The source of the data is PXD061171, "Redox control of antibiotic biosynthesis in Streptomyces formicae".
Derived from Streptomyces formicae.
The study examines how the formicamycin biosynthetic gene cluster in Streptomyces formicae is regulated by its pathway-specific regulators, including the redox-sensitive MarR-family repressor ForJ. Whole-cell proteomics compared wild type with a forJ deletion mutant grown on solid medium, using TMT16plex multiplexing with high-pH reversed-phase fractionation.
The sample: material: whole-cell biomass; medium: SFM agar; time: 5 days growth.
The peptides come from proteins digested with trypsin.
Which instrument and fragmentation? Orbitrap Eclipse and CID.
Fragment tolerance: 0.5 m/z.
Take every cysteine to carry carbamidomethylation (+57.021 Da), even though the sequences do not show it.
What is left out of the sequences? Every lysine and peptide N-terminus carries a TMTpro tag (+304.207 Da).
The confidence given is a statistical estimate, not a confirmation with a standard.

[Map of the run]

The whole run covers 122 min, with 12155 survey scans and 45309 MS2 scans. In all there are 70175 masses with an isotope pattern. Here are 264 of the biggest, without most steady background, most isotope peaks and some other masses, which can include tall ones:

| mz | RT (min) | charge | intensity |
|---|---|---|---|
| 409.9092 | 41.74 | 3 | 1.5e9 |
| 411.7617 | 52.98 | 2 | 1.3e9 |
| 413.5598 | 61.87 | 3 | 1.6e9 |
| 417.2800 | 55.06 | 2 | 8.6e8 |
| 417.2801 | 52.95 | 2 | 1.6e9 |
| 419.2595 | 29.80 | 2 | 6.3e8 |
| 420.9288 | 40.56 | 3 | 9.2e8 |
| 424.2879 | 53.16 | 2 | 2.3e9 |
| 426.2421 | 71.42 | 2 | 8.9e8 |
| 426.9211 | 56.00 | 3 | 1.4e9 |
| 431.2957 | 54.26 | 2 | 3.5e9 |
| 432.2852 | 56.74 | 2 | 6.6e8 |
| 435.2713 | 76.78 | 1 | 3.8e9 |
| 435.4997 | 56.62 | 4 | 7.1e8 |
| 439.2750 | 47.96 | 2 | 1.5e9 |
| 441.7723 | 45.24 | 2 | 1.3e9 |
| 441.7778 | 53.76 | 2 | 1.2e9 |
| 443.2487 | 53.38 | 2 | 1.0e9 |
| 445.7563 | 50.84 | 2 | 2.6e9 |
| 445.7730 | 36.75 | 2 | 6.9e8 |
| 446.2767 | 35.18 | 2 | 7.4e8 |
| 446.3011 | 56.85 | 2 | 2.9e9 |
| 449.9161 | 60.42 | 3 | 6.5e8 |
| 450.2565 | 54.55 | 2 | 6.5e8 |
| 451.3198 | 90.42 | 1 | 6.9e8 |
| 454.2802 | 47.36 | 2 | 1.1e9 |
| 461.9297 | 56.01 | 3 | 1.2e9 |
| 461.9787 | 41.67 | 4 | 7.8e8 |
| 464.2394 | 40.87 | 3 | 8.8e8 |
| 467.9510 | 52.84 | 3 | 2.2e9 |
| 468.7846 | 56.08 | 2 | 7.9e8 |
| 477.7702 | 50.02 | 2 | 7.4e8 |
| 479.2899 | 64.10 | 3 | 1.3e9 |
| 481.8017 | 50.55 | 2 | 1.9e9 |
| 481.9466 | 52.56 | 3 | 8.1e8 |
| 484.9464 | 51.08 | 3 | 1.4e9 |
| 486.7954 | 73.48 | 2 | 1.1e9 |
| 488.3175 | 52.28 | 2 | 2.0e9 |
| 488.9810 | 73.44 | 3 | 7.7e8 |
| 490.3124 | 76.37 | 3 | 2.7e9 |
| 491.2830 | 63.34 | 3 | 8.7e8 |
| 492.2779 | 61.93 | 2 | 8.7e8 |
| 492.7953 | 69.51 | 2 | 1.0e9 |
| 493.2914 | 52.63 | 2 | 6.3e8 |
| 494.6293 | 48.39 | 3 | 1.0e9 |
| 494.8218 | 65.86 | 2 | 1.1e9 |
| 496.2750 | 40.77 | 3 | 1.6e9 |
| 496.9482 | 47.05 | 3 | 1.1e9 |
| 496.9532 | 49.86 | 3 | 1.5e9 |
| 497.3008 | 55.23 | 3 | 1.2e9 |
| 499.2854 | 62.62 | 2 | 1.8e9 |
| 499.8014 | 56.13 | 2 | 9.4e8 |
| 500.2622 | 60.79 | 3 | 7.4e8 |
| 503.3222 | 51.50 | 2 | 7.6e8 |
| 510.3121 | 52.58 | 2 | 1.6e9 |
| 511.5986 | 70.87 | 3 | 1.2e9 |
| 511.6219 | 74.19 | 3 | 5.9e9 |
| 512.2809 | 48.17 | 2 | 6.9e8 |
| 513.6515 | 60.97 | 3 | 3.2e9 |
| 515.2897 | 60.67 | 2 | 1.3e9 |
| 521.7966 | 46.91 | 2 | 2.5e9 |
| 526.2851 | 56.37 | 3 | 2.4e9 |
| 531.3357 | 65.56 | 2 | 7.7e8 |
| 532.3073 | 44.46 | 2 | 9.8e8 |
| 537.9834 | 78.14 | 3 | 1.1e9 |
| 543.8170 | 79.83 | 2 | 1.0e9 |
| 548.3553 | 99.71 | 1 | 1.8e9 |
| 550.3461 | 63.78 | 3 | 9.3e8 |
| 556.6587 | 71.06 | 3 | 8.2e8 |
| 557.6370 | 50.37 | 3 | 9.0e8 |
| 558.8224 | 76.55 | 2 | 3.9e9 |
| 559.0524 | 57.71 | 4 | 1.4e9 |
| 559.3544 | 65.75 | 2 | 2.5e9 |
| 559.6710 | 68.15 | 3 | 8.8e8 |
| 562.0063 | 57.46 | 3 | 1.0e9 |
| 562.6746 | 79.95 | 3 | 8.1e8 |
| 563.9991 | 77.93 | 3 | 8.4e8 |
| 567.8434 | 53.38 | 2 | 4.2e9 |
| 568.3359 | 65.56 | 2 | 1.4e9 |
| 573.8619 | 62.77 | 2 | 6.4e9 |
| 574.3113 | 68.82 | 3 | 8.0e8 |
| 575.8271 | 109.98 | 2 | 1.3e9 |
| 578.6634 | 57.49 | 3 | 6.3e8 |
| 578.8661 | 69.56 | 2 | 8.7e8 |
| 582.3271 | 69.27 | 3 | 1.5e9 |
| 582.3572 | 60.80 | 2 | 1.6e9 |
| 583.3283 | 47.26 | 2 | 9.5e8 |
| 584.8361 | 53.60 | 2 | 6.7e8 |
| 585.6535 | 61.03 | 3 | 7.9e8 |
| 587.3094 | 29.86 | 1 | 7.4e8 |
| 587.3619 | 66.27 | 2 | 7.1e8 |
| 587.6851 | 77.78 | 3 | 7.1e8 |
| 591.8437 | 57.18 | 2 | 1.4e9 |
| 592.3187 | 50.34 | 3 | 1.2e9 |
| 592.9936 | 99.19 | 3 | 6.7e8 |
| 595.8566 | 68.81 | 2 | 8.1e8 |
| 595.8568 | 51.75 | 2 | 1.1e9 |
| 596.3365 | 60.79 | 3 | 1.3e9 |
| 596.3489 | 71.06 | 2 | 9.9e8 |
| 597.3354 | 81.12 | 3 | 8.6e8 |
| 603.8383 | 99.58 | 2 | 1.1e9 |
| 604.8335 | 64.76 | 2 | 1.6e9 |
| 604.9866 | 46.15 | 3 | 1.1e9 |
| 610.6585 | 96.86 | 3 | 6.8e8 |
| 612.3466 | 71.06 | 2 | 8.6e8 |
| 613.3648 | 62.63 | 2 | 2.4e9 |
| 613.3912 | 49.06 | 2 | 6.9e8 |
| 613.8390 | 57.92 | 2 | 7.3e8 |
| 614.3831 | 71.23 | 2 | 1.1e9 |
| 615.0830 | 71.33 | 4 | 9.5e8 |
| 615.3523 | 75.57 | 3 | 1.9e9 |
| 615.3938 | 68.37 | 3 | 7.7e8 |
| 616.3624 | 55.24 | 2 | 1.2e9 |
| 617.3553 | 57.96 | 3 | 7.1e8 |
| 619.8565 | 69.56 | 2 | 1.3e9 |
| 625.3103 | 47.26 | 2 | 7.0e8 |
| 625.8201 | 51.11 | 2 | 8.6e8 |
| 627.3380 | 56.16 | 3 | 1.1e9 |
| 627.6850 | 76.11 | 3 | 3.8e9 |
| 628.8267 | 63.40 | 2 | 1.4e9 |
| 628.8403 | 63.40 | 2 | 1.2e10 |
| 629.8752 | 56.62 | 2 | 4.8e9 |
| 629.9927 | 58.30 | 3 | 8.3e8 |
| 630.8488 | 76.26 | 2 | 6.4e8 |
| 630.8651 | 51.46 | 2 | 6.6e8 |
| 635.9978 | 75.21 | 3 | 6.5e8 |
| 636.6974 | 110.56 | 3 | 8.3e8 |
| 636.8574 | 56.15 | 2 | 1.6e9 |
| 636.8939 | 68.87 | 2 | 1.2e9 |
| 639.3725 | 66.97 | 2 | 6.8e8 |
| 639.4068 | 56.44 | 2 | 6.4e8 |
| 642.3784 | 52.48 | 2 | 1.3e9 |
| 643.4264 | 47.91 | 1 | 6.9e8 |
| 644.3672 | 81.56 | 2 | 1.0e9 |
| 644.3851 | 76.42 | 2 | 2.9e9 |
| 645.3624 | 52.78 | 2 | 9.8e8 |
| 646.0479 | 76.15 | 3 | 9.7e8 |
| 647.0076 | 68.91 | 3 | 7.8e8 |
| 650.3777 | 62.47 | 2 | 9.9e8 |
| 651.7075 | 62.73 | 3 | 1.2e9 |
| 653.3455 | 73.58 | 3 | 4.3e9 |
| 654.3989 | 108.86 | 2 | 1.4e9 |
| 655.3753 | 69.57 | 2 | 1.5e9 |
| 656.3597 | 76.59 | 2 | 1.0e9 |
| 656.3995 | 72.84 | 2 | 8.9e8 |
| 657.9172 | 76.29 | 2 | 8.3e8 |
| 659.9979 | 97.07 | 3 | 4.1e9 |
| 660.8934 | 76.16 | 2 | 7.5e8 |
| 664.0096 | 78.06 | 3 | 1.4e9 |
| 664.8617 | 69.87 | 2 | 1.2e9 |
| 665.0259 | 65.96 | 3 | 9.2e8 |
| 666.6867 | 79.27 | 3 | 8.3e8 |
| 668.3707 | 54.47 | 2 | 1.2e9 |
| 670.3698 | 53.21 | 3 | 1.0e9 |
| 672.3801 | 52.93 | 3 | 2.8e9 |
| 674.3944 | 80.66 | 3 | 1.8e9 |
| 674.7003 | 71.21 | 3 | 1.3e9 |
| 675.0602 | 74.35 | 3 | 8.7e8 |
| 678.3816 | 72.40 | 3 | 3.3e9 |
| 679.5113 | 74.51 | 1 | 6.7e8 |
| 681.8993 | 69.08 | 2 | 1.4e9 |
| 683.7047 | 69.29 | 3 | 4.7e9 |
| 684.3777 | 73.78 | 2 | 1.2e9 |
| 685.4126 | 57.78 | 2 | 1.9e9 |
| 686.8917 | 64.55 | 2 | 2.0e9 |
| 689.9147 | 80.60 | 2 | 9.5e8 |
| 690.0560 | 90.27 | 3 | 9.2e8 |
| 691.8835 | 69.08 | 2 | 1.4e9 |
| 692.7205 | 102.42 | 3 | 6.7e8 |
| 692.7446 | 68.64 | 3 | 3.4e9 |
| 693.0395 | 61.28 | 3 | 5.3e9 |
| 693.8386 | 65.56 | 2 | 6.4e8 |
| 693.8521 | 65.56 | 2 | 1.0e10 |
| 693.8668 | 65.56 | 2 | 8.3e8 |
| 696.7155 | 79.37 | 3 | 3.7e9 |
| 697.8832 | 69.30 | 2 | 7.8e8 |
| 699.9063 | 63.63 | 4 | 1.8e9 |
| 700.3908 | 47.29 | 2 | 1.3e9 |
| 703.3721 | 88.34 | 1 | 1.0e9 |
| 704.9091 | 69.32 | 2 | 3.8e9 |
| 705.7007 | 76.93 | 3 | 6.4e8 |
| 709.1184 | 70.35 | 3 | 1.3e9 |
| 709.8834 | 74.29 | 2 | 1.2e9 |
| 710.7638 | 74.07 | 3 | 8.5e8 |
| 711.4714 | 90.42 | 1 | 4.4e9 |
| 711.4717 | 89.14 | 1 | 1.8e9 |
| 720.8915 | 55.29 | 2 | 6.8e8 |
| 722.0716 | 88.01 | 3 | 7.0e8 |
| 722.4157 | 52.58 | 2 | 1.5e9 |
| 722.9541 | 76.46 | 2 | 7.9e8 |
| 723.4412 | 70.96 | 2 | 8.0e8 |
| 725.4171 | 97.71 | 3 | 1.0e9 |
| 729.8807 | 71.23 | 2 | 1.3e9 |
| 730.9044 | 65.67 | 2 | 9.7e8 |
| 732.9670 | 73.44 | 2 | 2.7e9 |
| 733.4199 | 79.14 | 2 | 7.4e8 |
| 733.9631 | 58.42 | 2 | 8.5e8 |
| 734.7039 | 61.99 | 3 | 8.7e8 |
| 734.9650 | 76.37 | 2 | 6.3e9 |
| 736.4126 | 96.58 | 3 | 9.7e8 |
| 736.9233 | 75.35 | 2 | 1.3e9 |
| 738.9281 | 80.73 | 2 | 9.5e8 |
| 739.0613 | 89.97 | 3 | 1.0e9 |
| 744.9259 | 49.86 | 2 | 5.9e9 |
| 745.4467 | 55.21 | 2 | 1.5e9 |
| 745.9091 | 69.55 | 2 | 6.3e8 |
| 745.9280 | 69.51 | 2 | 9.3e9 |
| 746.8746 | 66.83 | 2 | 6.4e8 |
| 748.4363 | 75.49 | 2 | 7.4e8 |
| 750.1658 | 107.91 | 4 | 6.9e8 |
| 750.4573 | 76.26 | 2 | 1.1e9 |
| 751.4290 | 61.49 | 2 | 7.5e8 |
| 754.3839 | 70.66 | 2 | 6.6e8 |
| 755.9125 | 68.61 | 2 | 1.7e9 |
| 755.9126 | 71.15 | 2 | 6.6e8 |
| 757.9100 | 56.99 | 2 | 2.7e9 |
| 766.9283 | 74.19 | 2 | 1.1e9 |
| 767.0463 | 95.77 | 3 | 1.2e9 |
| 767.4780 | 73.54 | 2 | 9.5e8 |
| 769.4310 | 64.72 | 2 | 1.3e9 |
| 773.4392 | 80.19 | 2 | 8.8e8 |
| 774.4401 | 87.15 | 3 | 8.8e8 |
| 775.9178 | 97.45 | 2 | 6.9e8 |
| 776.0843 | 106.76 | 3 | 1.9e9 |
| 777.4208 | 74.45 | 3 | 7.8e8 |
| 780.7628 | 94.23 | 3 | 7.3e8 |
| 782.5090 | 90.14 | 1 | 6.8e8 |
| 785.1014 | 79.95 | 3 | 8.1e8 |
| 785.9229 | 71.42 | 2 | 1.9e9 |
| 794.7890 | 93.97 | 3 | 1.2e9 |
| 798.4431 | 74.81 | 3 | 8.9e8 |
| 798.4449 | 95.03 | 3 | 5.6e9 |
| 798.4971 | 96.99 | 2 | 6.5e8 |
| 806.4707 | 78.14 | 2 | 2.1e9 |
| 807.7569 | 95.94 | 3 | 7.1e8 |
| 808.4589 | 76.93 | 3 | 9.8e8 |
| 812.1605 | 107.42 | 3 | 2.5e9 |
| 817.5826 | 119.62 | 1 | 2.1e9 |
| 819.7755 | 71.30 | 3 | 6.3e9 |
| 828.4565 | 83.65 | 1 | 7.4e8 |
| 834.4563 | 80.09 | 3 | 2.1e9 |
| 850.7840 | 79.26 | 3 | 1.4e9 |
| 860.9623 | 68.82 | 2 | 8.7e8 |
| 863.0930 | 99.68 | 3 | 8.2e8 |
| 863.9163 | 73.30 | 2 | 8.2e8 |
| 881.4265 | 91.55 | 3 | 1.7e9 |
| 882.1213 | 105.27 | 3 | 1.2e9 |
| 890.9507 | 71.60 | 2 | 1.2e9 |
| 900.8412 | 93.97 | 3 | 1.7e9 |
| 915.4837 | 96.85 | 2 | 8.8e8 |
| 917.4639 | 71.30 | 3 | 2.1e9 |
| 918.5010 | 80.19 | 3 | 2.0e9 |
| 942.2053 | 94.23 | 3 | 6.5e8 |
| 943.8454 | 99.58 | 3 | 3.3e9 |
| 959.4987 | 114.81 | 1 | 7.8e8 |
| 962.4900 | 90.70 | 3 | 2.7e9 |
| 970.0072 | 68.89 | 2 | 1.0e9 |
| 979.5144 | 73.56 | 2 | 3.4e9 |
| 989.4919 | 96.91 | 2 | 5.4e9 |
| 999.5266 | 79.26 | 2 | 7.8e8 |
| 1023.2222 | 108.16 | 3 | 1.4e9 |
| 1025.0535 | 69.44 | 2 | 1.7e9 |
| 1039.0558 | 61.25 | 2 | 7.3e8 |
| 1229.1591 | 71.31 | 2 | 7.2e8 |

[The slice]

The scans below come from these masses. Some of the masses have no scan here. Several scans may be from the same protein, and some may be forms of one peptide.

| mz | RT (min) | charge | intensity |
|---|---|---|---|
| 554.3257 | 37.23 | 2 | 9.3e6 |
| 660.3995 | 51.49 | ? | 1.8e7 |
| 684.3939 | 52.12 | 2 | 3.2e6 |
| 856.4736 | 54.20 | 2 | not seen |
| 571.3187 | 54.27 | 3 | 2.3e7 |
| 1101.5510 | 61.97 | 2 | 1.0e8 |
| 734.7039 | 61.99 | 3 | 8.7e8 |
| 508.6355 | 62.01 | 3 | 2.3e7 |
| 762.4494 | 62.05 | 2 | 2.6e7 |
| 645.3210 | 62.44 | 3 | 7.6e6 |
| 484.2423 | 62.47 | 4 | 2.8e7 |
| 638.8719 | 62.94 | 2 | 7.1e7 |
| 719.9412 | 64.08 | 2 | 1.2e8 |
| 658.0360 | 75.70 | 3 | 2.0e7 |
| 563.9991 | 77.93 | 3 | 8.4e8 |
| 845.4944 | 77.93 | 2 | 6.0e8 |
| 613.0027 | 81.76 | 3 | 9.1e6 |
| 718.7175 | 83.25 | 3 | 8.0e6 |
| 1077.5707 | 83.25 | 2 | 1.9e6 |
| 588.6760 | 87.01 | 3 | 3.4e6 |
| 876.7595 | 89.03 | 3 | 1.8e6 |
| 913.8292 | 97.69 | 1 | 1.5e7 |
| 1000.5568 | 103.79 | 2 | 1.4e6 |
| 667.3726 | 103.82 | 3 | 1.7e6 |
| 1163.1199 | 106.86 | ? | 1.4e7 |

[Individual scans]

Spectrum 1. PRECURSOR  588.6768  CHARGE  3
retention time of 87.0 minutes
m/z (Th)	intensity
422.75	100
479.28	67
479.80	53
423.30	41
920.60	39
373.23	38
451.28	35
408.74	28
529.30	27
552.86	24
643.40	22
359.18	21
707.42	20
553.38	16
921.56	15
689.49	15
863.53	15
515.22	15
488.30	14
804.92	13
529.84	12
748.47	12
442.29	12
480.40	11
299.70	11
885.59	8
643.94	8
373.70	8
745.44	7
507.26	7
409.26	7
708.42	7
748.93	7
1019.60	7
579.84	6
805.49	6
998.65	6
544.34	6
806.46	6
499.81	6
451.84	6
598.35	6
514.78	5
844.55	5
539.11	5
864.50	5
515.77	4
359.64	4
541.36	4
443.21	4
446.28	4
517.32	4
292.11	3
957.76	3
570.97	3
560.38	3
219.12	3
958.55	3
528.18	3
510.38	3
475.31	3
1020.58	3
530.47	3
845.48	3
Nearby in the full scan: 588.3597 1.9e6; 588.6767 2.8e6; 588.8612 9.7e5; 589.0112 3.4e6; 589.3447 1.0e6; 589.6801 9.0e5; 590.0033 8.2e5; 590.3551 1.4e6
Fragment annotation: y4 479.28 | y6 +DI 707.42 | y8 +GV 863.53 | y9 +G 920.60 | y10 +V 1019.60 | y10^2+ 510.38 | b1 +H 442.29 | b2 +V 541.36 | b3 +G 598.35 | b3^2+ 299.70 | b4 +F 745.44 | b4^2+ 373.23 | b5 +V 844.55 | b5^2+ 422.75 | b6^2+ +G 451.28 | b7^2+ +G 479.80 | b8^2+ +V 529.30 | b10^2+ +DI 643.40 | b12^2+ +PL 748.47 | b13^2+ +I 804.92 | y6-H2O 689.49 | b1 13C 443.21 | y6 13C 708.42 | y8 13C 864.50 | y9 13C 921.56 | y10 13C 1020.58
Candidates:
1. HVGFVGGVDIPLIH [confident]
Protein: Nucleoside ABC transporter, periplasmic nucleoside-binding protein (KY5_5017, A0A291QF21)

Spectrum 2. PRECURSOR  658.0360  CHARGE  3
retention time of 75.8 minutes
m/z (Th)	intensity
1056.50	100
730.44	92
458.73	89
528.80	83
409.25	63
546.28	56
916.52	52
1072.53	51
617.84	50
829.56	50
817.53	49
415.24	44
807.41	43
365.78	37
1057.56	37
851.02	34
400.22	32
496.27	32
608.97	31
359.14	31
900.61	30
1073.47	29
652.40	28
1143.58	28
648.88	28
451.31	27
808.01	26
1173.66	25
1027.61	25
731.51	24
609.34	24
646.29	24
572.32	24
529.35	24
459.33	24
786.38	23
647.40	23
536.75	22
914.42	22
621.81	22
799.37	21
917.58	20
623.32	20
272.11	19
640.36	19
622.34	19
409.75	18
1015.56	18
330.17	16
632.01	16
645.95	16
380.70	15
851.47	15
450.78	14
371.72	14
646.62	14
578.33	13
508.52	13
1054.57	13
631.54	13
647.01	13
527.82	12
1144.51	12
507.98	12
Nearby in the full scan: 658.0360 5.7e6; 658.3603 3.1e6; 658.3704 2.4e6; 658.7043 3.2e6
Fragment annotation: y2 +PR 272.11 | y3 +S 359.14 | y4 +H 496.27 | y6 +GV 652.40 | y7 +F 799.37 | y7^2+ 400.22 | y8 +D 914.42 | y9 +T 1015.56 | y9^2+ 508.52 | y10 +G 1072.53 | y10^2+ 536.75 | y11 +A 1143.58 | y11^2+ 572.32 | y12^2+ +V 621.81 | b2 +QL 546.28 | b4 +IA 730.44 | b5 +V 829.56 | b6 +A 900.61 | b9 +GTD 1173.66 | b13^2+ 807.41 | b14^2+ +S 851.02 | b2-NH3 529.35 | a3 631.54 | y12^3+ or b5^2+ 415.24 | y5-NH3 or b9-H2O^2+ 578.33 | b4 13C 731.51 | y10 13C 1073.47 | y11 13C 1144.51
Candidates:
1. QLIAVAGTDFGVHSPR [confident]
Protein: Rifampin monooxygenase (KY5_0184, A0A291Q0U3)

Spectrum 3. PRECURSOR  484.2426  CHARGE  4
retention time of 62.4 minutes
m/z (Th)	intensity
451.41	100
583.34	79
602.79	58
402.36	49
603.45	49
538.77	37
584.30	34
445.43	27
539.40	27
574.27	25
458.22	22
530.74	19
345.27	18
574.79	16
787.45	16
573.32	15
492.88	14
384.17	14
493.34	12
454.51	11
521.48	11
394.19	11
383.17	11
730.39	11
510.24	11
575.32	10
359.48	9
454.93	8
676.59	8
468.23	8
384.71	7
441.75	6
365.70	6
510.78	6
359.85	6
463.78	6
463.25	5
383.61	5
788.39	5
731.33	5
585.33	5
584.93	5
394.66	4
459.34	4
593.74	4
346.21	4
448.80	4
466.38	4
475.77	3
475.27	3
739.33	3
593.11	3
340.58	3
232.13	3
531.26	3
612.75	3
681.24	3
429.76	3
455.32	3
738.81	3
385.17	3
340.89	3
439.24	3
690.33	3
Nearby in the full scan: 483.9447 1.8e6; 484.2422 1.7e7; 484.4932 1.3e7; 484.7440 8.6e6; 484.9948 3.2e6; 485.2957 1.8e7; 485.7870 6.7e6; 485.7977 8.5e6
Fragment annotation: y2 +GR 232.13 | y3 +L 345.27 | y5 +DL 573.32 | y7^2+ +GH 384.17 | y8^2+ +D 441.75 | y9^2+ +H 510.24 | y10^2+ +G 538.77 | y11^2+ +A 574.27 | y12^2+ +G 602.79 | y12^3+ 402.36 | y13^2+ +F 676.59 | y13^3+ 451.41 | b1 +Y 468.23 | b2 +D 583.34 | b3 +F 730.39 | b4 +G 787.45 | b11^2+ 738.81 | y4 or b6^2+ 458.22 | b3 13C 731.33 | b4 13C 788.39
Candidates:
1. YDFGAGHDGHDLLGR [confident]
Protein: Rifampin monooxygenase (KY5_0184, A0A291Q0U3)

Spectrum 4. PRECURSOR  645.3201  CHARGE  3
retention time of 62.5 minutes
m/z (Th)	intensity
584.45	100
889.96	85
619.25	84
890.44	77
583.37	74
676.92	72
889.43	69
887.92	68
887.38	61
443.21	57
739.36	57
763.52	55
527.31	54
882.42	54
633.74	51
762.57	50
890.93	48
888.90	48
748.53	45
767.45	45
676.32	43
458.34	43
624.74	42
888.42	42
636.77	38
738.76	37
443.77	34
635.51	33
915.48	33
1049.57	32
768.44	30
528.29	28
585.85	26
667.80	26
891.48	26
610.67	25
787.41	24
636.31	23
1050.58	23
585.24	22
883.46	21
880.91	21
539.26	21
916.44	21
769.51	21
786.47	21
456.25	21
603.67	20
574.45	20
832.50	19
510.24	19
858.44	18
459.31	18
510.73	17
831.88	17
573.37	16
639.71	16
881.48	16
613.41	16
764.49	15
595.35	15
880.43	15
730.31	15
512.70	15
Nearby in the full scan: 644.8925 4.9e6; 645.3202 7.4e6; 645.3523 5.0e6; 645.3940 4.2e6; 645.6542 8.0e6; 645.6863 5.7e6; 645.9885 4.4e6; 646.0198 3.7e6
The same neutral mass as scan 3, in a different charge state and at about the same time. Shared peaks include scan 3's b3, b4, b11^2+, y5, y9^2+, y10^2+, y11^2+ and y13^2+.
Fragment annotation: y4 458.34 | y5 +D 573.37 | y7 +GH 767.45 | y8 +D 882.42 | y9^2+ +H 510.24 | y10^2+ +G 539.26 | y11^2+ +A 574.45 | y13^2+ +FG 676.32 | b2 +YD 583.37 | b3 +F 730.31 | b4 +G 787.41 | b5 +A 858.44 | b6 +G 915.48 | b8^2+ +HD 584.45 | b11^2+ +GHD 738.76 | b14^2+ +LLG 880.91 | b12-H2O^2+ 786.47 | precursor-H2O^3+ 639.71 | y4 13C 459.31 | y8 13C 883.46 | b6 13C 916.44
Candidates:
1. YDFGAGHDGHDLLGR [confident]
Protein: Rifampin monooxygenase (KY5_0184, A0A291Q0U3)

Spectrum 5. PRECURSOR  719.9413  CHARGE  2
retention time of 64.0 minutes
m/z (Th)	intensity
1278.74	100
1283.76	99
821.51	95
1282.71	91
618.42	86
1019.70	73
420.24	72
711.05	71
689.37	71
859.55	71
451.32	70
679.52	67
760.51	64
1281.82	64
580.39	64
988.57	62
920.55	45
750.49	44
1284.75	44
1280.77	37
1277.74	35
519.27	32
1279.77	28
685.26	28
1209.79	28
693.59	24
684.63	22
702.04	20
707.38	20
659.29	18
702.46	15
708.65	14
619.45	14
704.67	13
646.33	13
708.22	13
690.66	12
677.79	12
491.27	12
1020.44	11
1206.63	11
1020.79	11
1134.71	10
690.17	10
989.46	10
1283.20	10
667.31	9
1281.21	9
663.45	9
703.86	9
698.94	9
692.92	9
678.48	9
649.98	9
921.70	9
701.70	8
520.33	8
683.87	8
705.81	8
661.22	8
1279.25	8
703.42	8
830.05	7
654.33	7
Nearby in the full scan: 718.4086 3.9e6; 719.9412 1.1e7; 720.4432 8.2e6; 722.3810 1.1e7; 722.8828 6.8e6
Fragment annotation: y1 +K 451.32 | y2 +E 580.39 | y3 +V 679.52 | y4 +A 750.49 | y5 +A 821.51 | y6 +V 920.55 | y7 +V 1019.70 | b1 +D 420.24 | b2 +V 519.27 | b3 +V 618.42 | b4 +A 689.37 | b5 +A 760.51 | b6 +V 859.55 | b7 +E 988.57 | a2 491.27 | precursor-H2O^2+ 711.05 | b2 13C 520.33 | b3 13C 619.45 | b4 13C 690.17 | y6 13C 921.70 | b7 13C 989.46
Candidates:
1. DVVAAVEK [confident]
Protein: Nucleoside ABC transporter, periplasmic nucleoside-binding protein (KY5_5017, A0A291QF21)

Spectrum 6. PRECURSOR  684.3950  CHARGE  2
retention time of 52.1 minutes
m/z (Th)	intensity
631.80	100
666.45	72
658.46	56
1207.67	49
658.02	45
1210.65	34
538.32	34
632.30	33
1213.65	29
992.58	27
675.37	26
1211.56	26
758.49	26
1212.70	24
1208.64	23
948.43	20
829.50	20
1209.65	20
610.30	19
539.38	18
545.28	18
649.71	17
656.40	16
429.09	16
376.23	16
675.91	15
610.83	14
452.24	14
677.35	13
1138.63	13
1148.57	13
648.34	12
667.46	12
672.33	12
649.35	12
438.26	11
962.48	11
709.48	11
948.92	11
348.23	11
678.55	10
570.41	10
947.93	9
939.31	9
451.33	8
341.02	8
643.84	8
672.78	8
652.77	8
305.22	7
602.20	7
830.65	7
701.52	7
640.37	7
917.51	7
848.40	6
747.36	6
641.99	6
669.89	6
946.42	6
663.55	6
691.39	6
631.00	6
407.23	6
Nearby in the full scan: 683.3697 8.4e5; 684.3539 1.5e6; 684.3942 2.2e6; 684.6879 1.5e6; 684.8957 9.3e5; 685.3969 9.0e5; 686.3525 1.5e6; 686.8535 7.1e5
Fragment annotation: y1 +K 451.33 | y2 +S 538.32 | y3 +Y 701.52 | y4 +G 758.49 | y5 +A 829.50 | y6 +Y 992.58 | b1 +A 376.23 | b2 +Y 539.38 | b3 +A 610.30 | b6 +GYS 917.51 | a1 348.23 | precursor-H2O^2+ 675.37 | y5 13C 830.65
Candidates:
1. AYAGYSK [confident]
Protein: Nucleoside ABC transporter, periplasmic nucleoside-binding protein (KY5_5017, A0A291QF21)

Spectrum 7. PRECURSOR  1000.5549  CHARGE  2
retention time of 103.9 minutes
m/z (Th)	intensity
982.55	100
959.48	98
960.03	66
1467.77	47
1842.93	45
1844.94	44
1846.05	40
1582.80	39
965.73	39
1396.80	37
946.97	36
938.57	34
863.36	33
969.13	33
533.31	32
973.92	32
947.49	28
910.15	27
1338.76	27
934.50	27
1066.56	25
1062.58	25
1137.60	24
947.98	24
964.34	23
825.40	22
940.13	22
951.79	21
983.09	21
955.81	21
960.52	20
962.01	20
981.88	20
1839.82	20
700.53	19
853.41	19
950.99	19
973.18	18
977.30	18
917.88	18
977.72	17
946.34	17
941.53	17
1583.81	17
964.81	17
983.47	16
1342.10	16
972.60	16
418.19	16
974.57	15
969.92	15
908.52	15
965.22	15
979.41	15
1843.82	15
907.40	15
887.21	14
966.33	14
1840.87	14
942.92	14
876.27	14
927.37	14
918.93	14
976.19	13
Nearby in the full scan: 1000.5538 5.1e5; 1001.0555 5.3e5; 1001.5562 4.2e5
Fragment annotation: y6 700.53 | y7 +Y 863.36 | y8 +A 934.50 | y9 +Q 1062.58 | y11 +YI 1338.76 | y12 +E 1467.77 | y13 +D 1582.80 | b1 +L 418.19 | b2 +D 533.31 | b4 +EY 825.40 | b5 +I 938.57 | b6 +Q 1066.56 | b7 +A 1137.60
Candidates:
1. LDEYIQAYGLLLER [confident]
Protein: AAA+ ATPase domain-containing protein (KY5_5107c, A0A291QFB1)

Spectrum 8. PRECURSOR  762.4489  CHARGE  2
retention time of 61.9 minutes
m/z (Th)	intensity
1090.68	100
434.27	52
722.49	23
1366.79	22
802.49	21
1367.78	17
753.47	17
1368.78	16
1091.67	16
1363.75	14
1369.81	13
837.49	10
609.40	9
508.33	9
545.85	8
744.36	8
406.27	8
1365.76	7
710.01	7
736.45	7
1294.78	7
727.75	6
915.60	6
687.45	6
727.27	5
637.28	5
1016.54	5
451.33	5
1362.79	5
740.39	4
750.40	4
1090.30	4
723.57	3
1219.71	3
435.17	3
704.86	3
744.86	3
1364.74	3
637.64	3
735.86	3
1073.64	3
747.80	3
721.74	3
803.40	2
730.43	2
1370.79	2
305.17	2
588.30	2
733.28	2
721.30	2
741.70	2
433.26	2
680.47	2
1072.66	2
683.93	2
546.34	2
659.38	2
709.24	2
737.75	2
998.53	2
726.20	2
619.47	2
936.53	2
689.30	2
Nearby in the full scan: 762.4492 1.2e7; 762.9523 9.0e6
Fragment annotation: y1 +K 451.33 | y2 +G 508.33 | y3 +T 609.40 | y4 +L 722.49 | y5 +D 837.49 | y8 +PGV 1090.68 | y8^2+ 545.85 | b1 +E 434.27 | b3 +PG 588.30 | b4 +V 687.45 | b5 +D 802.49 | b6 +L 915.60 | b7 +T 1016.54 | y8-H2O 1072.66 | b7-H2O 998.53 | a1 406.27 | precursor-H2O^2+ 753.47 | b1 13C 435.17 | y4 13C 723.57 | b5 13C 803.40 | y8 13C 1091.67
Candidates:
1. EPGVDLTGK [confident]
Protein: 1,4-dihydroxy-6-naphtoate synthase (mqnD, A0A291QB13)

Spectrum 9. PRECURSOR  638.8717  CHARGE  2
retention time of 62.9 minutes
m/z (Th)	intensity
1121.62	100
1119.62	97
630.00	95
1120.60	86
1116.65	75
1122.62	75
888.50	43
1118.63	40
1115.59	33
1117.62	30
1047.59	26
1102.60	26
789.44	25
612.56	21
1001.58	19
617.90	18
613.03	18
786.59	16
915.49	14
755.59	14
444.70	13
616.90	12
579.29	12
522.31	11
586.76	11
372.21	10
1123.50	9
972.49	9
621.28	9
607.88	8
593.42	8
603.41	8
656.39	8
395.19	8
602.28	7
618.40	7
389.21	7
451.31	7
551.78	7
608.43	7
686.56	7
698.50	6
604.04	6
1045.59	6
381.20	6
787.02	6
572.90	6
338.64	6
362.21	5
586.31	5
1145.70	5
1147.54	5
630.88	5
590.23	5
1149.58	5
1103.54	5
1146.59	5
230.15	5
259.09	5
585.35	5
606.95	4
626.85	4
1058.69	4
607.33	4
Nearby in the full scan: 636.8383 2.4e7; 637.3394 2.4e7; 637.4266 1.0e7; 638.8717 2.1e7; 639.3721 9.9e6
Fragment annotation: y3 +LTR 389.21 | y6 +PLV 698.50 | y7 +G 755.59 | y8 +C 915.49 | b1 +G 362.21 | b2 +C 522.31 | b3 +G 579.29 | b5 +PL 789.44 | b6 +V 888.50 | b7 +L 1001.58 | b8 +T 1102.60 | y2-NH3 259.09 | y3-NH3 372.21 | precursor-H2O^2+ 630.00 | b8 13C 1103.54
Candidates:
1. GCGPLVLTR [confident]
Protein: 1,4-dihydroxy-6-naphtoate synthase (mqnD, A0A291QB13)

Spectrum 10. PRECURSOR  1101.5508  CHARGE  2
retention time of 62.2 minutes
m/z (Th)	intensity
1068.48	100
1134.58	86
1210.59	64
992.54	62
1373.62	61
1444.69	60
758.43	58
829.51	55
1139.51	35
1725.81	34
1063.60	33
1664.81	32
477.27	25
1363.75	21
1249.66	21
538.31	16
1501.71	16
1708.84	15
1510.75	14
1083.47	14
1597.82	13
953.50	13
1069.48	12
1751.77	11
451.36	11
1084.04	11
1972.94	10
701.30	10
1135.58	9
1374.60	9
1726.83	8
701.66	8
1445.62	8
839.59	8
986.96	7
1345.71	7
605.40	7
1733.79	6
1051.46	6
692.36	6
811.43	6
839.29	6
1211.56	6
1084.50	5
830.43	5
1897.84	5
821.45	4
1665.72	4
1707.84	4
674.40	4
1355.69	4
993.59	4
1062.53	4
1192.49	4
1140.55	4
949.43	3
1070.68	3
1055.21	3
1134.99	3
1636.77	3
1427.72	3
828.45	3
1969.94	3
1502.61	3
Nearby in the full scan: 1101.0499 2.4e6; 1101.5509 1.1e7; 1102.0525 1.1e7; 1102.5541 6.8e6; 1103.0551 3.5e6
Against scan 6, this peptide measures about 834.31 Da heavier. Recurring here: that scan's y1, y2, y3, y4, y5 and y6. Moved by the same mass: scan 6's b1 to 1210.59 (b9 here), b2 to 1373.62 (b10 here), b3 to 1444.69 (b11 here), b6 to 1751.77 (b14 here).
Fragment annotation: y1 +K 451.36 | y2 +S 538.31 | y3 +Y 701.30 | y4 +G 758.43 | y5 +A 829.51 | y6 +Y 992.54 | y7 +A 1063.60 | y8 +A 1134.58 | y9 +D 1249.66 | y10 +N 1363.75 | y11 +F 1510.75 | y12 +S 1597.82 | y13 +Q 1725.81 | b2 +GD 477.27 | b3 +Q 605.40 | b4 +S 692.36 | b5 +F 839.59 | b6 +N 953.50 | b7 +D 1068.48 | b8 +A 1139.51 | b9 +A 1210.59 | b10 +Y 1373.62 | b11 +A 1444.69 | b12 +G 1501.71 | b13 +Y 1664.81 | b14 +S 1751.77 | y13-H2O 1707.84 | y13-NH3 1708.84 | b4-H2O 674.40 | b5-H2O 821.45 | b7-NH3 1051.46 | b9-H2O 1192.49 | b10-H2O 1355.69 | b11-NH3 1427.72 | b14-H2O 1733.79 | a13 1636.77 | y5 13C 830.43 | y6 13C 993.59 | b7 13C 1069.48 | b8 13C 1140.55 | b9 13C 1211.56 | b10 13C 1374.60 | b11 13C 1445.62 | b12 13C 1502.61 | b13 13C 1665.72 | y13 13C 1726.83
Candidates:
1. GDQSFNDAAYAGYSK [confident]
Protein: Nucleoside ABC transporter, periplasmic nucleoside-binding protein (KY5_5017, A0A291QF21)

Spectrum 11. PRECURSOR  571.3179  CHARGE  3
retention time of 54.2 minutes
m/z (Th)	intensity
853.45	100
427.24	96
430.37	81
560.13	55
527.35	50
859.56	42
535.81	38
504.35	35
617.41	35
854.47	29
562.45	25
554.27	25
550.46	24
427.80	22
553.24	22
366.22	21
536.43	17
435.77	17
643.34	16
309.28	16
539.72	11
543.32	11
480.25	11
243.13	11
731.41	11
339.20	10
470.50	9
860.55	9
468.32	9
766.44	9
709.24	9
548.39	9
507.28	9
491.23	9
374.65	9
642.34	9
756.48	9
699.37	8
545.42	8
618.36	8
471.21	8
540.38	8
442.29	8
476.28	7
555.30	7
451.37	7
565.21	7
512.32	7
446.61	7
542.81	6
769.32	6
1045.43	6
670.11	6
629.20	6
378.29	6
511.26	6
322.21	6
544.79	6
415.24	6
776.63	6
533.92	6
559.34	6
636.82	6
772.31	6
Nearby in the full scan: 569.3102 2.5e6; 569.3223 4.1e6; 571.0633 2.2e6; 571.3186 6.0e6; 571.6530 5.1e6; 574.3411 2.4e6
Fragment annotation: y4 545.42 | y5 +P 642.34 | y6 +G 699.37 | y7 +G 756.48 | y8 +P 853.45 | y8^2+ 427.24 | y9^2+ +Q 491.23 | y10^2+ +N 548.39 | b3 +AGA 504.35 | b4 +L 617.41 | b5 +N 731.41 | b6 +Q 859.56 | b6^2+ 430.37 | b8^2+ +PG 507.28 | b9^2+ +G 535.81 | b2-H2O 415.24 | a3 476.28 | b4 13C 618.36 | y8 13C 854.47 | b6 13C 860.55
Candidates:
1. AGALNQPGGPEQLR [confident]
Protein: AAA+ ATPase domain-containing protein (KY5_5107c, A0A291QFB1)

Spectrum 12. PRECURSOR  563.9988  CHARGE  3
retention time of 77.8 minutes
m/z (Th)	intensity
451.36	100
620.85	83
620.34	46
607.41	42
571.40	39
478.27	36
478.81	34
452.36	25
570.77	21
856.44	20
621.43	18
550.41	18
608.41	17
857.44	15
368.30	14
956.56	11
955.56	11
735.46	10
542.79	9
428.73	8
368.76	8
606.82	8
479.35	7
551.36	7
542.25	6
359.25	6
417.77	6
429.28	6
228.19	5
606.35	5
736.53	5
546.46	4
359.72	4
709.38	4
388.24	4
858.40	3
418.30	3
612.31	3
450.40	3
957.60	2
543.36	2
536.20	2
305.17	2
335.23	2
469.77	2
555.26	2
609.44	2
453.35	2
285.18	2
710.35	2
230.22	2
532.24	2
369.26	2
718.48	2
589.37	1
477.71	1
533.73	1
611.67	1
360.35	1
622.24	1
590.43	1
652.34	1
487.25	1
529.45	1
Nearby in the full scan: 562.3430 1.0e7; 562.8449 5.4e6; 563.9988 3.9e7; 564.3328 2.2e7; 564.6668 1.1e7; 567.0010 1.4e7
Fragment annotation: y1 +K 451.36 | y2 +V 550.41 | y3 +G 607.41 | y4 +Q 735.46 | y4^2+ 368.30 | y5^2+ +V 417.77 | b4 709.38 | b5 +F 856.44 | b5^2+ 428.73 | b6 +V 955.56 | b6^2+ 478.27 | b7^2+ +Q 542.79 | b8^2+ +G 570.77 | b9^2+ or y9^2+ 620.34 | y2 13C 551.36 | y3 13C 608.41 | b4 13C 710.35 | y4 13C 736.53
Candidates:
1. FEAGFVQGVK [confident]
Protein: Nucleoside ABC transporter, periplasmic nucleoside-binding protein (KY5_5017, A0A291QF21)

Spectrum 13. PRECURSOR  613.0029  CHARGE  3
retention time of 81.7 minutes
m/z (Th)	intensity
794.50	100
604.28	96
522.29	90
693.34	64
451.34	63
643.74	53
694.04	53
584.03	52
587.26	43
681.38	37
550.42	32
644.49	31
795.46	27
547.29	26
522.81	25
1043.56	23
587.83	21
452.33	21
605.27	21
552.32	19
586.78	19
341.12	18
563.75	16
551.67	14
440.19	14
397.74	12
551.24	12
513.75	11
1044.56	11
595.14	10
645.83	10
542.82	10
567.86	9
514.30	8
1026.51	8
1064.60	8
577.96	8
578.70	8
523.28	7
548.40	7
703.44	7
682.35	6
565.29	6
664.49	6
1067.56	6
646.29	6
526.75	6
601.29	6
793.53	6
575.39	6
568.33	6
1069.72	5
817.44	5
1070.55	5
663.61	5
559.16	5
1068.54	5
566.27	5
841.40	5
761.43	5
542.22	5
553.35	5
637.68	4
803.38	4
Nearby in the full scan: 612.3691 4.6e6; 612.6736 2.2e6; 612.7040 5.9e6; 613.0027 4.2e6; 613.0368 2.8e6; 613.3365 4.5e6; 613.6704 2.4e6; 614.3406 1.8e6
Fragment annotation: y5 547.29 | y6 +G 604.28 | y7 +V 703.44 | y8 +N 817.44 | y10 +PE 1043.56 | y10^2+ 522.29 | y13^2+ +TQL 693.34 | b3 +FTQ 681.38 | b4 +L 794.50 | b4^2+ 397.74 | b7^2+ +PEN 567.86 | b9^2+ +VG 645.83 | y6-NH3 587.26 | y10-NH3 1026.51 | y10-NH3^2+ or y10-H2O^2+ 513.75 | y5 13C 548.40 | y6 13C 605.27 | b3 13C 682.35 | b4 13C 795.46 | y10 13C 1044.56
Candidates:
1. FTQLPENVGPFAGR [confident]
Protein: AAA+ ATPase domain-containing protein (KY5_5107c, A0A291QFB1)

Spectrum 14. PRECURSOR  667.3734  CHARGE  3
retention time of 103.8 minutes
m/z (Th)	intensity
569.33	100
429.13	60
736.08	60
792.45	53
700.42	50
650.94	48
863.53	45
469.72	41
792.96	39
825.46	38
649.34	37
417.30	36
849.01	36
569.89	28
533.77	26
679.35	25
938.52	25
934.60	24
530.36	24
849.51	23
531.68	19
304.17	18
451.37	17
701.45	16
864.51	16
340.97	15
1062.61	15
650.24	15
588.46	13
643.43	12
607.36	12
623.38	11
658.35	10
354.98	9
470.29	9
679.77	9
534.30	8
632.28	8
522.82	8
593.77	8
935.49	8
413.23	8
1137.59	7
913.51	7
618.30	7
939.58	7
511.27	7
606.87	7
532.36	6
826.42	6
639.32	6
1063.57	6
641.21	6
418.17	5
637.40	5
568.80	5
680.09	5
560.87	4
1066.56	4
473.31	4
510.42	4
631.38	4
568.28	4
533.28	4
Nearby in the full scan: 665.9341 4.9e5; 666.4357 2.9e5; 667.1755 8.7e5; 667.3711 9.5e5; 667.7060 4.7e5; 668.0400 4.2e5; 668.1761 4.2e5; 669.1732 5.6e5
The same neutral mass as scan 7, in a different charge state and at about the same time. Shared peaks include that scan's b4, b5, b6, b7, y6, y7, y8 and y9.
Fragment annotation: y2 +ER 304.17 | y3 +L 417.30 | y4 +L 530.36 | y5 +L 643.43 | y6 +G 700.42 | y7 +Y 863.53 | y8 +A 934.60 | y9 +Q 1062.61 | y9^2+ 531.68 | y10^2+ +I 588.46 | b4 825.46 | b5 +I 938.52 | b6 +Q 1066.56 | b6^2+ 533.77 | b7 +A 1137.59 | b7^2+ 569.33 | b8^2+ +Y 650.94 | b9^2+ +G 679.35 | b10^2+ +L 736.08 | b12^2+ +LL 849.01 | b13^2+ +E 913.51 | y9-H2O^2+ 522.82 | y6 13C 701.45 | b4 13C 826.42 | y7 13C 864.51 | y8 13C 935.49 | b5 13C 939.58 | y9 13C 1063.57
Candidates:
1. LDEYIQAYGLLLER [confident]
Protein: AAA+ ATPase domain-containing protein (KY5_5107c, A0A291QFB1)

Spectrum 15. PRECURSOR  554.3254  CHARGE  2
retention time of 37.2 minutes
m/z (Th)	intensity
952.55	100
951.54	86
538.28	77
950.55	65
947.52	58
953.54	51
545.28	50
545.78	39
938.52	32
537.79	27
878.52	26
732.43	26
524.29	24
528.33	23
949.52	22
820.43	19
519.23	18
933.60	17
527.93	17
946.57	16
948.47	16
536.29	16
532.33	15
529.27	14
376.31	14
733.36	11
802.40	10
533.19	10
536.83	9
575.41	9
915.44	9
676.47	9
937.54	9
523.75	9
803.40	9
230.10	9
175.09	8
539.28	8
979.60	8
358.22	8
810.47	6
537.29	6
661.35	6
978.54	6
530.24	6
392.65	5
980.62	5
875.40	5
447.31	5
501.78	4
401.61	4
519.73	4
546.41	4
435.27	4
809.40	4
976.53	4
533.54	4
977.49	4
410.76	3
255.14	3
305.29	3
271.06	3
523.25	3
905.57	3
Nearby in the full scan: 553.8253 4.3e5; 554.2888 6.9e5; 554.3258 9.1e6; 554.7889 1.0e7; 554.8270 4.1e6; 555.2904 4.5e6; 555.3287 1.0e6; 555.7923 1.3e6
Fragment annotation: y1 +R 175.09 | y6 661.35 | y7 +A 732.43 | b1 +A 376.31 | b2 +A 447.31 | b3 +Q 575.41 | b4 +T 676.47 | b6 +GS 820.43 | b7 +L 933.60 | b6-H2O 802.40 | b7-H2O 915.44 | a7 905.57 | precursor-H2O^2+ 545.28
Candidates:
1. AAQTGSLR [confident]
Protein: AAA+ ATPase domain-containing protein (KY5_5107c, A0A291QFB1)

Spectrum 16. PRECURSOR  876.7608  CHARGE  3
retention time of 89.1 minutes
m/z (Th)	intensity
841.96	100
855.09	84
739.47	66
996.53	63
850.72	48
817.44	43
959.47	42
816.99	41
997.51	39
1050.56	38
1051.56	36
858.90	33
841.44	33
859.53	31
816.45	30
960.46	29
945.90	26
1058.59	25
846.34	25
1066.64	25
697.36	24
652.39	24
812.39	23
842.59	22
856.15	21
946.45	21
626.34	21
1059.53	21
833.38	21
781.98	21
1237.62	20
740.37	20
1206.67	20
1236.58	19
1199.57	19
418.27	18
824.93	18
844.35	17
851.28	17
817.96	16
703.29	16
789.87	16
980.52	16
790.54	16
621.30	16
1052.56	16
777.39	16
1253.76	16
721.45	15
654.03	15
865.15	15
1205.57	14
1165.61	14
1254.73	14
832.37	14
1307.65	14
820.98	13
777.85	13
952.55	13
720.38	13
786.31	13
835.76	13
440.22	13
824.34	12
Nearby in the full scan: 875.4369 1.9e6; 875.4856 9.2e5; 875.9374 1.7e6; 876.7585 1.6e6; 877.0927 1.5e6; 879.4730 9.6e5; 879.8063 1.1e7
Fragment annotation: y4 440.22 | y5 +W 626.34 | y6 +A 697.36 | y7 +D 812.39 | y8 +F 959.47 | y9 +V 1058.59 | y10 +F 1205.57 | y11^2+ +T 654.03 | y14^2+ +PND 816.99 | y16^2+ +PC 945.90 | b1 +I 418.27 | b3 +AY 652.39 | b4 +S 739.47 | b6 +PC 996.53 | b12^2+ 835.76 | b4-H2O 721.45 | b4 13C 740.37 | y8 13C 960.46 | b6 13C 997.51 | y9 13C 1059.53
Candidates:
1. IAYSPCPNDTFVFDAWAHGR [confident]
Protein: 1,4-dihydroxy-6-naphtoate synthase (mqnD, A0A291QB13)

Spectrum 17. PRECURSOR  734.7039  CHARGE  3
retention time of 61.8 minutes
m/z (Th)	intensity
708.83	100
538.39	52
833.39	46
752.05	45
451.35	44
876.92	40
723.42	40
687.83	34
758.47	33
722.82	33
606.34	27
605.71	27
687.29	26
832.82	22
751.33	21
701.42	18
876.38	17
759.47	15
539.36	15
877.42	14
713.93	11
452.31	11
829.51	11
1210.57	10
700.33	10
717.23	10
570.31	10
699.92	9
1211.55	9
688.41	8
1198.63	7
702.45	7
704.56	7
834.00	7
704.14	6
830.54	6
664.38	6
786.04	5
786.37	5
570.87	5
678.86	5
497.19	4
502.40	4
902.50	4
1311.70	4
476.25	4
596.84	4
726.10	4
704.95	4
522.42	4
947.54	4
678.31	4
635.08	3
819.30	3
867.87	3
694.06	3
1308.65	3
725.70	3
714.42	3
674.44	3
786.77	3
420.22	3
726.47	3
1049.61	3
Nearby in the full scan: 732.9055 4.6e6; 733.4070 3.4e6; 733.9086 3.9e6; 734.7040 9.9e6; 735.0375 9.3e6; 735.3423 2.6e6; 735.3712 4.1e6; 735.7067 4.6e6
The same neutral mass as scan 10, in a different charge state and at about the same time. Recurring here: that scan's b9, y1, y2, y3, y4 and y5.
Fragment annotation: y1 +K 451.35 | y2 +S 538.39 | y3 +Y 701.42 | y4 +G 758.47 | y5 +A 829.51 | b8^2+ 570.31 | b9 +A 1210.57 | b9^2+ 605.71 | b10^2+ +Y 687.29 | b11^2+ +A 722.82 | b12^2+ +G 751.33 | b13^2+ +Y 832.82 | b14^2+ +S 876.38 | b9-H2O^2+ 596.84 | b10-H2O^2+ 678.31 | b11-H2O^2+ 713.93 | a4 664.38 | y1 13C 452.31 | y2 13C 539.36 | y3 13C 702.45 | y4 13C 759.47 | y5 13C 830.54 | b9 13C 1211.55
Candidates:
1. GDQSFNDAAYAGYSK [confident]
Protein: Nucleoside ABC transporter, periplasmic nucleoside-binding protein (KY5_5017, A0A291QF21)

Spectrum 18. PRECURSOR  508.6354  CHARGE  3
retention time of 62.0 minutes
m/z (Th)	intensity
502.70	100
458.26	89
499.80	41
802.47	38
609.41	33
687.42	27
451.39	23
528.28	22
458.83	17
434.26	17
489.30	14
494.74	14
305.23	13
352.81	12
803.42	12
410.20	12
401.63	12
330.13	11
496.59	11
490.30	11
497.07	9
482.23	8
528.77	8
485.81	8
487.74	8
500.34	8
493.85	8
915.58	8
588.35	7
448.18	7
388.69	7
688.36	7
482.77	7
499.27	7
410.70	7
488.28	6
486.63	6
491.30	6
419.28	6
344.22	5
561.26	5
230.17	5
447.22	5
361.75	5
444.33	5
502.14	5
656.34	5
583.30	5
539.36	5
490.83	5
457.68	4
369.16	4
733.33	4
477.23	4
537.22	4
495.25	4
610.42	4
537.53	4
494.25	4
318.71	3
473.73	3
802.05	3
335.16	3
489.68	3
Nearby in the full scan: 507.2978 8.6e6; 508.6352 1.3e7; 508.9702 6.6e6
The same neutral mass as scan 8, in a different charge state and at about the same time. The peaks in common include scan 8's b1, b3, b4, b5, b6, y1 and y3.
Fragment annotation: y1 +K 451.39 | y3 +TG 609.41 | y3^2+ 305.23 | y4^2+ +L 361.75 | y5^2+ +D 419.28 | b1 +E 434.26 | b3 +PG 588.35 | b4 +V 687.42 | b4^2+ 344.22 | b5 +D 802.47 | b5^2+ 401.63 | b6 +L 915.58 | b6^2+ 458.26 | y4-H2O^2+ 352.81 | b7-H2O^2+ 499.80 | b8-H2O^2+ 528.28 | precursor-H2O^3+ 502.70 | y3 13C 610.42 | b4 13C 688.36 | b5 13C 803.42
Candidates:
1. EPGVDLTGK [confident]
Protein: 1,4-dihydroxy-6-naphtoate synthase (mqnD, A0A291QB13)

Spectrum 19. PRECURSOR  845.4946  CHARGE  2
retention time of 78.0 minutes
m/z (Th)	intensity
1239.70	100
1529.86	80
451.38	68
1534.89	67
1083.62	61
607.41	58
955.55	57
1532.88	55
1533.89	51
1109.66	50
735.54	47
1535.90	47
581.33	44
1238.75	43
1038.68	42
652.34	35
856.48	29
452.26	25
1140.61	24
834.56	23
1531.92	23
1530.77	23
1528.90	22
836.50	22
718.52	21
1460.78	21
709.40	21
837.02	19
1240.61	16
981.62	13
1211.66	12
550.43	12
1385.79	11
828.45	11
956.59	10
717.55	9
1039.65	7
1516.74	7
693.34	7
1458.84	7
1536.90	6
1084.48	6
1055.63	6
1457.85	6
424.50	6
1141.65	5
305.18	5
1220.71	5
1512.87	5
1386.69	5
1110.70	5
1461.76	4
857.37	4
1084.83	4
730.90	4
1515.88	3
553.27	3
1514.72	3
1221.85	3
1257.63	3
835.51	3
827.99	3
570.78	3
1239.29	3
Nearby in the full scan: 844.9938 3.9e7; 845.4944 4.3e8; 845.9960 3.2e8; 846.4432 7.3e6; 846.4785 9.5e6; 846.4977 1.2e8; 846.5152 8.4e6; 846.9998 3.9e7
Same neutral mass as scan 12, in a different charge state and at about the same time. Shared peaks include that scan's b4, b5, b6, y1, y2, y3 and y4.
Fragment annotation: y1 +K 451.38 | y2 +V 550.43 | y3 +G 607.41 | y4 +Q 735.54 | y5 +V 834.56 | y6 +F 981.62 | y7 +G 1038.68 | y8 +A 1109.66 | y9 +E 1238.75 | b2 +FE 581.33 | b3 +A 652.34 | b4 +G 709.40 | b5 +F 856.48 | b6 +V 955.55 | b7 +Q 1083.62 | b8 +G 1140.61 | b9 +V 1239.70 | y4-H2O 717.55 | y4-NH3 718.52 | y9-H2O 1220.71 | a2 553.27 | a5 828.45 | a7 1055.63 | a9 1211.66 | precursor-H2O^2+ 836.50 | y5 13C 835.51 | b5 13C 857.37 | b6 13C 956.59 | y7 13C 1039.65 | b7 13C 1084.48 | y8 13C 1110.70 | b8 13C 1141.65 | y9-H2O 13C 1221.85 | b9 13C 1240.61
Candidates:
1. FEAGFVQGVK [confident]
Protein: Nucleoside ABC transporter, periplasmic nucleoside-binding protein (KY5_5017, A0A291QF21)

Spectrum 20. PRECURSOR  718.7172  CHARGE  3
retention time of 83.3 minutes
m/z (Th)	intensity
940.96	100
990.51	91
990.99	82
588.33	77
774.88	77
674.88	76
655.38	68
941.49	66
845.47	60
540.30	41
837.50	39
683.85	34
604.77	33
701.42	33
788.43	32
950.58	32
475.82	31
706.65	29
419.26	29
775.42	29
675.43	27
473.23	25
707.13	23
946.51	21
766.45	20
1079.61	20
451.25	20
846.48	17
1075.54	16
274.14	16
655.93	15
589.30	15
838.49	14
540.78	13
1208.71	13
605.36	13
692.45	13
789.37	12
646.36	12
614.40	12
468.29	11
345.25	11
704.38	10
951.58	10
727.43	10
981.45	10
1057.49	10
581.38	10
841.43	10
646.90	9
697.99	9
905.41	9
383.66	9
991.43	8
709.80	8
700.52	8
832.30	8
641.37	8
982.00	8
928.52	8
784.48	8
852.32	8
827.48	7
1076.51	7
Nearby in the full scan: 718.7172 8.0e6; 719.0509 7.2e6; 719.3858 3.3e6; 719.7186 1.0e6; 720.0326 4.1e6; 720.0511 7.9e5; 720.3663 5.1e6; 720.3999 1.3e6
Fragment annotation: y2 +VR 274.14 | y3 +A 345.25 | y4 +Q 473.23 | y5 +D 588.33 | y6 +L 701.42 | y7 +S 788.43 | y8 +G 845.47 | y9 +T 946.51 | y10 +E 1075.54 | b1 +Y 468.29 | b2 +L 581.38 | b4 +GQ 766.45 | b5 +A 837.50 | b6 +L 950.58 | b7 +E 1079.61 | b8 +E 1208.71 | b8^2+ 604.77 | b9^2+ +T 655.38 | b10^2+ +G 683.85 | b11^2+ +S 727.43 | b13^2+ +LD 841.43 | b14^2+ +Q 905.41 | b15^2+ +A 940.96 | b16^2+ +V 990.51 | y8-H2O 827.48 | y9-H2O 928.52 | b9-H2O^2+ 646.36 | b10-H2O^2+ 674.88 | b12-H2O^2+ 774.88 | b13-H2O^2+ 832.30 | y5 13C 589.30 | y7 13C 789.37 | b5 13C 838.49 | y8 13C 846.48 | b6 13C 951.58 | y10 13C 1076.51
Candidates:
1. YLGQALEETGSLDQAVR [confident]
Protein: AAA+ ATPase domain-containing protein (KY5_5107c, A0A291QFB1)

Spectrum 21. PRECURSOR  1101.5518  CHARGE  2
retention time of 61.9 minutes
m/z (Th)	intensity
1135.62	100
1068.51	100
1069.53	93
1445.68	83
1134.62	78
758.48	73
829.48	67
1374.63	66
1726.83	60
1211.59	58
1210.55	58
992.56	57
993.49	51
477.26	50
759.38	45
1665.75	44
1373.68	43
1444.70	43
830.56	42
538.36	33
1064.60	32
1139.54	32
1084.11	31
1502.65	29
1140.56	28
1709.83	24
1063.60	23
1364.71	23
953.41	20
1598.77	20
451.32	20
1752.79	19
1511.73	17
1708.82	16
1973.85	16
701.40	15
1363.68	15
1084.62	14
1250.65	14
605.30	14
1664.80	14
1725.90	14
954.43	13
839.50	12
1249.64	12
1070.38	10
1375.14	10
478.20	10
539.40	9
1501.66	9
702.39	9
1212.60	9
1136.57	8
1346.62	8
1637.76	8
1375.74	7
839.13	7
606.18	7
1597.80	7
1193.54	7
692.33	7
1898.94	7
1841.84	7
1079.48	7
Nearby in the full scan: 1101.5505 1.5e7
Same neutral mass as scan 17, in a different charge state and at about the same time. Recurring here: that scan's b9, y1, y2, y3, y4 and y5.
Fragment annotation: y1 +K 451.32 | y2 +S 538.36 | y3 +Y 701.40 | y4 +G 758.48 | y5 +A 829.48 | y6 +Y 992.56 | y7 +A 1063.60 | y8 +A 1134.62 | y9 +D 1249.64 | y10 +N 1363.68 | y12 +SF 1597.80 | y13 +Q 1725.90 | b2 +GD 477.26 | b3 +Q 605.30 | b4 +S 692.33 | b5 +F 839.50 | b6 +N 953.41 | b7 +D 1068.51 | b8 +A 1139.54 | b9 +A 1210.55 | b10 +Y 1373.68 | b11 +A 1444.70 | b12 +G 1501.66 | b13 +Y 1664.80 | y10-NH3 1346.62 | y13-NH3 1708.82 | b9-NH3 1193.54 | b2 13C 478.20 | y2 13C 539.40 | b3 13C 606.18 | y3 13C 702.39 | y4 13C 759.38 | y5 13C 830.56 | b6 13C 954.43 | b8 13C 1140.56
Candidates:
1. GDQSFNDAAYAGYSK [confident]
Protein: Nucleoside ABC transporter, periplasmic nucleoside-binding protein (KY5_5017, A0A291QF21)

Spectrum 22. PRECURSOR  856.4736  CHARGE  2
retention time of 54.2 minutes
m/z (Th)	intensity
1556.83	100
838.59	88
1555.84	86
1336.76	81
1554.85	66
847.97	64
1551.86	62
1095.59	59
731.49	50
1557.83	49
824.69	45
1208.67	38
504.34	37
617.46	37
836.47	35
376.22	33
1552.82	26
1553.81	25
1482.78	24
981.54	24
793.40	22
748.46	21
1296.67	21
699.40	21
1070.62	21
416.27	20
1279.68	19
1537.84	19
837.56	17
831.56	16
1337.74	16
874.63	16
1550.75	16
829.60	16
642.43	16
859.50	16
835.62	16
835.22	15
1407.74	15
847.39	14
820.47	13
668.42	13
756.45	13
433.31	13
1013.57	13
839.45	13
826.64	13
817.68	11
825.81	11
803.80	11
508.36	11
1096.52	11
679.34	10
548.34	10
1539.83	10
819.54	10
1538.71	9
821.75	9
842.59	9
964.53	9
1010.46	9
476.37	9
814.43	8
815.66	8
Same neutral mass as scan 11, in a different charge state and at about the same time. Recurring here: scan 11's b3, b4, b5, b6, y5, y6, y7 and y10^2+.
Fragment annotation: y3 +QLR 416.27 | y5 +PE 642.43 | y6 +G 699.40 | y7 +G 756.45 | y9 +QP 981.54 | y10 +N 1095.59 | y10^2+ 548.34 | y11 +L 1208.67 | y12 +A 1279.68 | y13 +G 1336.76 | b1 +A 376.22 | b2 +G 433.31 | b3 +A 504.34 | b4 +L 617.46 | b5 +N 731.49 | b6 +Q 859.50 | b8 +PG 1013.57 | b9 +G 1070.62 | b11 +PE 1296.67 | b13 +QL 1537.84 | y8-NH3 836.47 | y9-NH3 964.53 | b6-NH3 842.59 | b12-NH3 1407.74 | a3 476.37 | a6 831.56 | precursor-H2O^2+ 847.97 | y8-NH3 13C 837.56 | y10 13C 1096.52 | y13 13C 1337.74 | b13 13C 1538.71
Candidates:
1. AGALNQPGGPEQLR [confident]
Protein: AAA+ ATPase domain-containing protein (KY5_5107c, A0A291QFB1)

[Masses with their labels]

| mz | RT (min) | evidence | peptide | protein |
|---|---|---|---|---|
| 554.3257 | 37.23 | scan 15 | AAQTGSLR | AAA+ ATPase domain-containing protein (A0A291QFB1) |
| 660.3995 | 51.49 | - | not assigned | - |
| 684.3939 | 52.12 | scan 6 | AYAGYSK | Nucleoside ABC transporter, periplasmic nucleoside-binding protein (A0A291QF21) |
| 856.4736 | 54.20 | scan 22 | AGALNQPGGPEQLR | AAA+ ATPase domain-containing protein (A0A291QFB1) |
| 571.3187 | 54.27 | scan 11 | AGALNQPGGPEQLR | AAA+ ATPase domain-containing protein (A0A291QFB1) |
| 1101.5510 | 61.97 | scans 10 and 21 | GDQSFNDAAYAGYSK | Nucleoside ABC transporter, periplasmic nucleoside-binding protein (A0A291QF21) |
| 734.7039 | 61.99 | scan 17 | GDQSFNDAAYAGYSK | Nucleoside ABC transporter, periplasmic nucleoside-binding protein (A0A291QF21) |
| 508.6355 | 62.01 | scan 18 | EPGVDLTGK | mqnD |
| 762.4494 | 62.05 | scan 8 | EPGVDLTGK | mqnD |
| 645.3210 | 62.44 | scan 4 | YDFGAGHDGHDLLGR | Rifampin monooxygenase (A0A291Q0U3) |
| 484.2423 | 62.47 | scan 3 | YDFGAGHDGHDLLGR | Rifampin monooxygenase (A0A291Q0U3) |
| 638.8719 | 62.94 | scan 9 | GCGPLVLTR | mqnD |
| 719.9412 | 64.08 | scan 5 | DVVAAVEK | Nucleoside ABC transporter, periplasmic nucleoside-binding protein (A0A291QF21) |
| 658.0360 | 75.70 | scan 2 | QLIAVAGTDFGVHSPR | Rifampin monooxygenase (A0A291Q0U3) |
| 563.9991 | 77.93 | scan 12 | FEAGFVQGVK | Nucleoside ABC transporter, periplasmic nucleoside-binding protein (A0A291QF21) |
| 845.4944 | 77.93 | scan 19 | FEAGFVQGVK | Nucleoside ABC transporter, periplasmic nucleoside-binding protein (A0A291QF21) |
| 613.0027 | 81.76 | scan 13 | FTQLPENVGPFAGR | AAA+ ATPase domain-containing protein (A0A291QFB1) |
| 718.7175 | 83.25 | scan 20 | YLGQALEETGSLDQAVR | AAA+ ATPase domain-containing protein (A0A291QFB1) |
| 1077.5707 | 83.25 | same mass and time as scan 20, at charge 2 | YLGQALEETGSLDQAVR | AAA+ ATPase domain-containing protein (A0A291QFB1) |
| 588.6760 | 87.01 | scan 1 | HVGFVGGVDIPLIH | Nucleoside ABC transporter, periplasmic nucleoside-binding protein (A0A291QF21) |
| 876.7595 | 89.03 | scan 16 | IAYSPCPNDTFVFDAWAHGR | mqnD |
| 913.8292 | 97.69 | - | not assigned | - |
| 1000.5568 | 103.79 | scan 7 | LDEYIQAYGLLLER | AAA+ ATPase domain-containing protein (A0A291QFB1) |
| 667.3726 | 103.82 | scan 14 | LDEYIQAYGLLLER | AAA+ ATPase domain-containing protein (A0A291QFB1) |
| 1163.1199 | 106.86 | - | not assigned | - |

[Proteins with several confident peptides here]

- Scans 1, 5, 6, 10, 12, 17, 19 and 21: 5 peptides of Nucleoside ABC transporter, periplasmic nucleoside-binding protein (KY5_5017, A0A291QF21). These scans cover residues 62-76, 176-189, 191-200 and 337-344 of its 360 residues.
- Scans 2, 3 and 4: 2 peptides of Rifampin monooxygenase (KY5_0184, A0A291Q0U3). These scans cover residues 237-252 and 379-393 of its 478 residues.
- Scans 7, 11, 13, 14, 15, 20 and 22: 5 peptides of AAA+ ATPase domain-containing protein (KY5_5107c, A0A291QFB1). These scans cover residues 168-181, 238-251, 887-903, 937-944 and 1054-1067 of its 1100 residues.
- Scans 8, 9, 16 and 18: 3 peptides of 1,4-dihydroxy-6-naphtoate synthase (mqnD, A0A291QB13). These scans cover residues 7-26 and 85-102 of its 286 residues.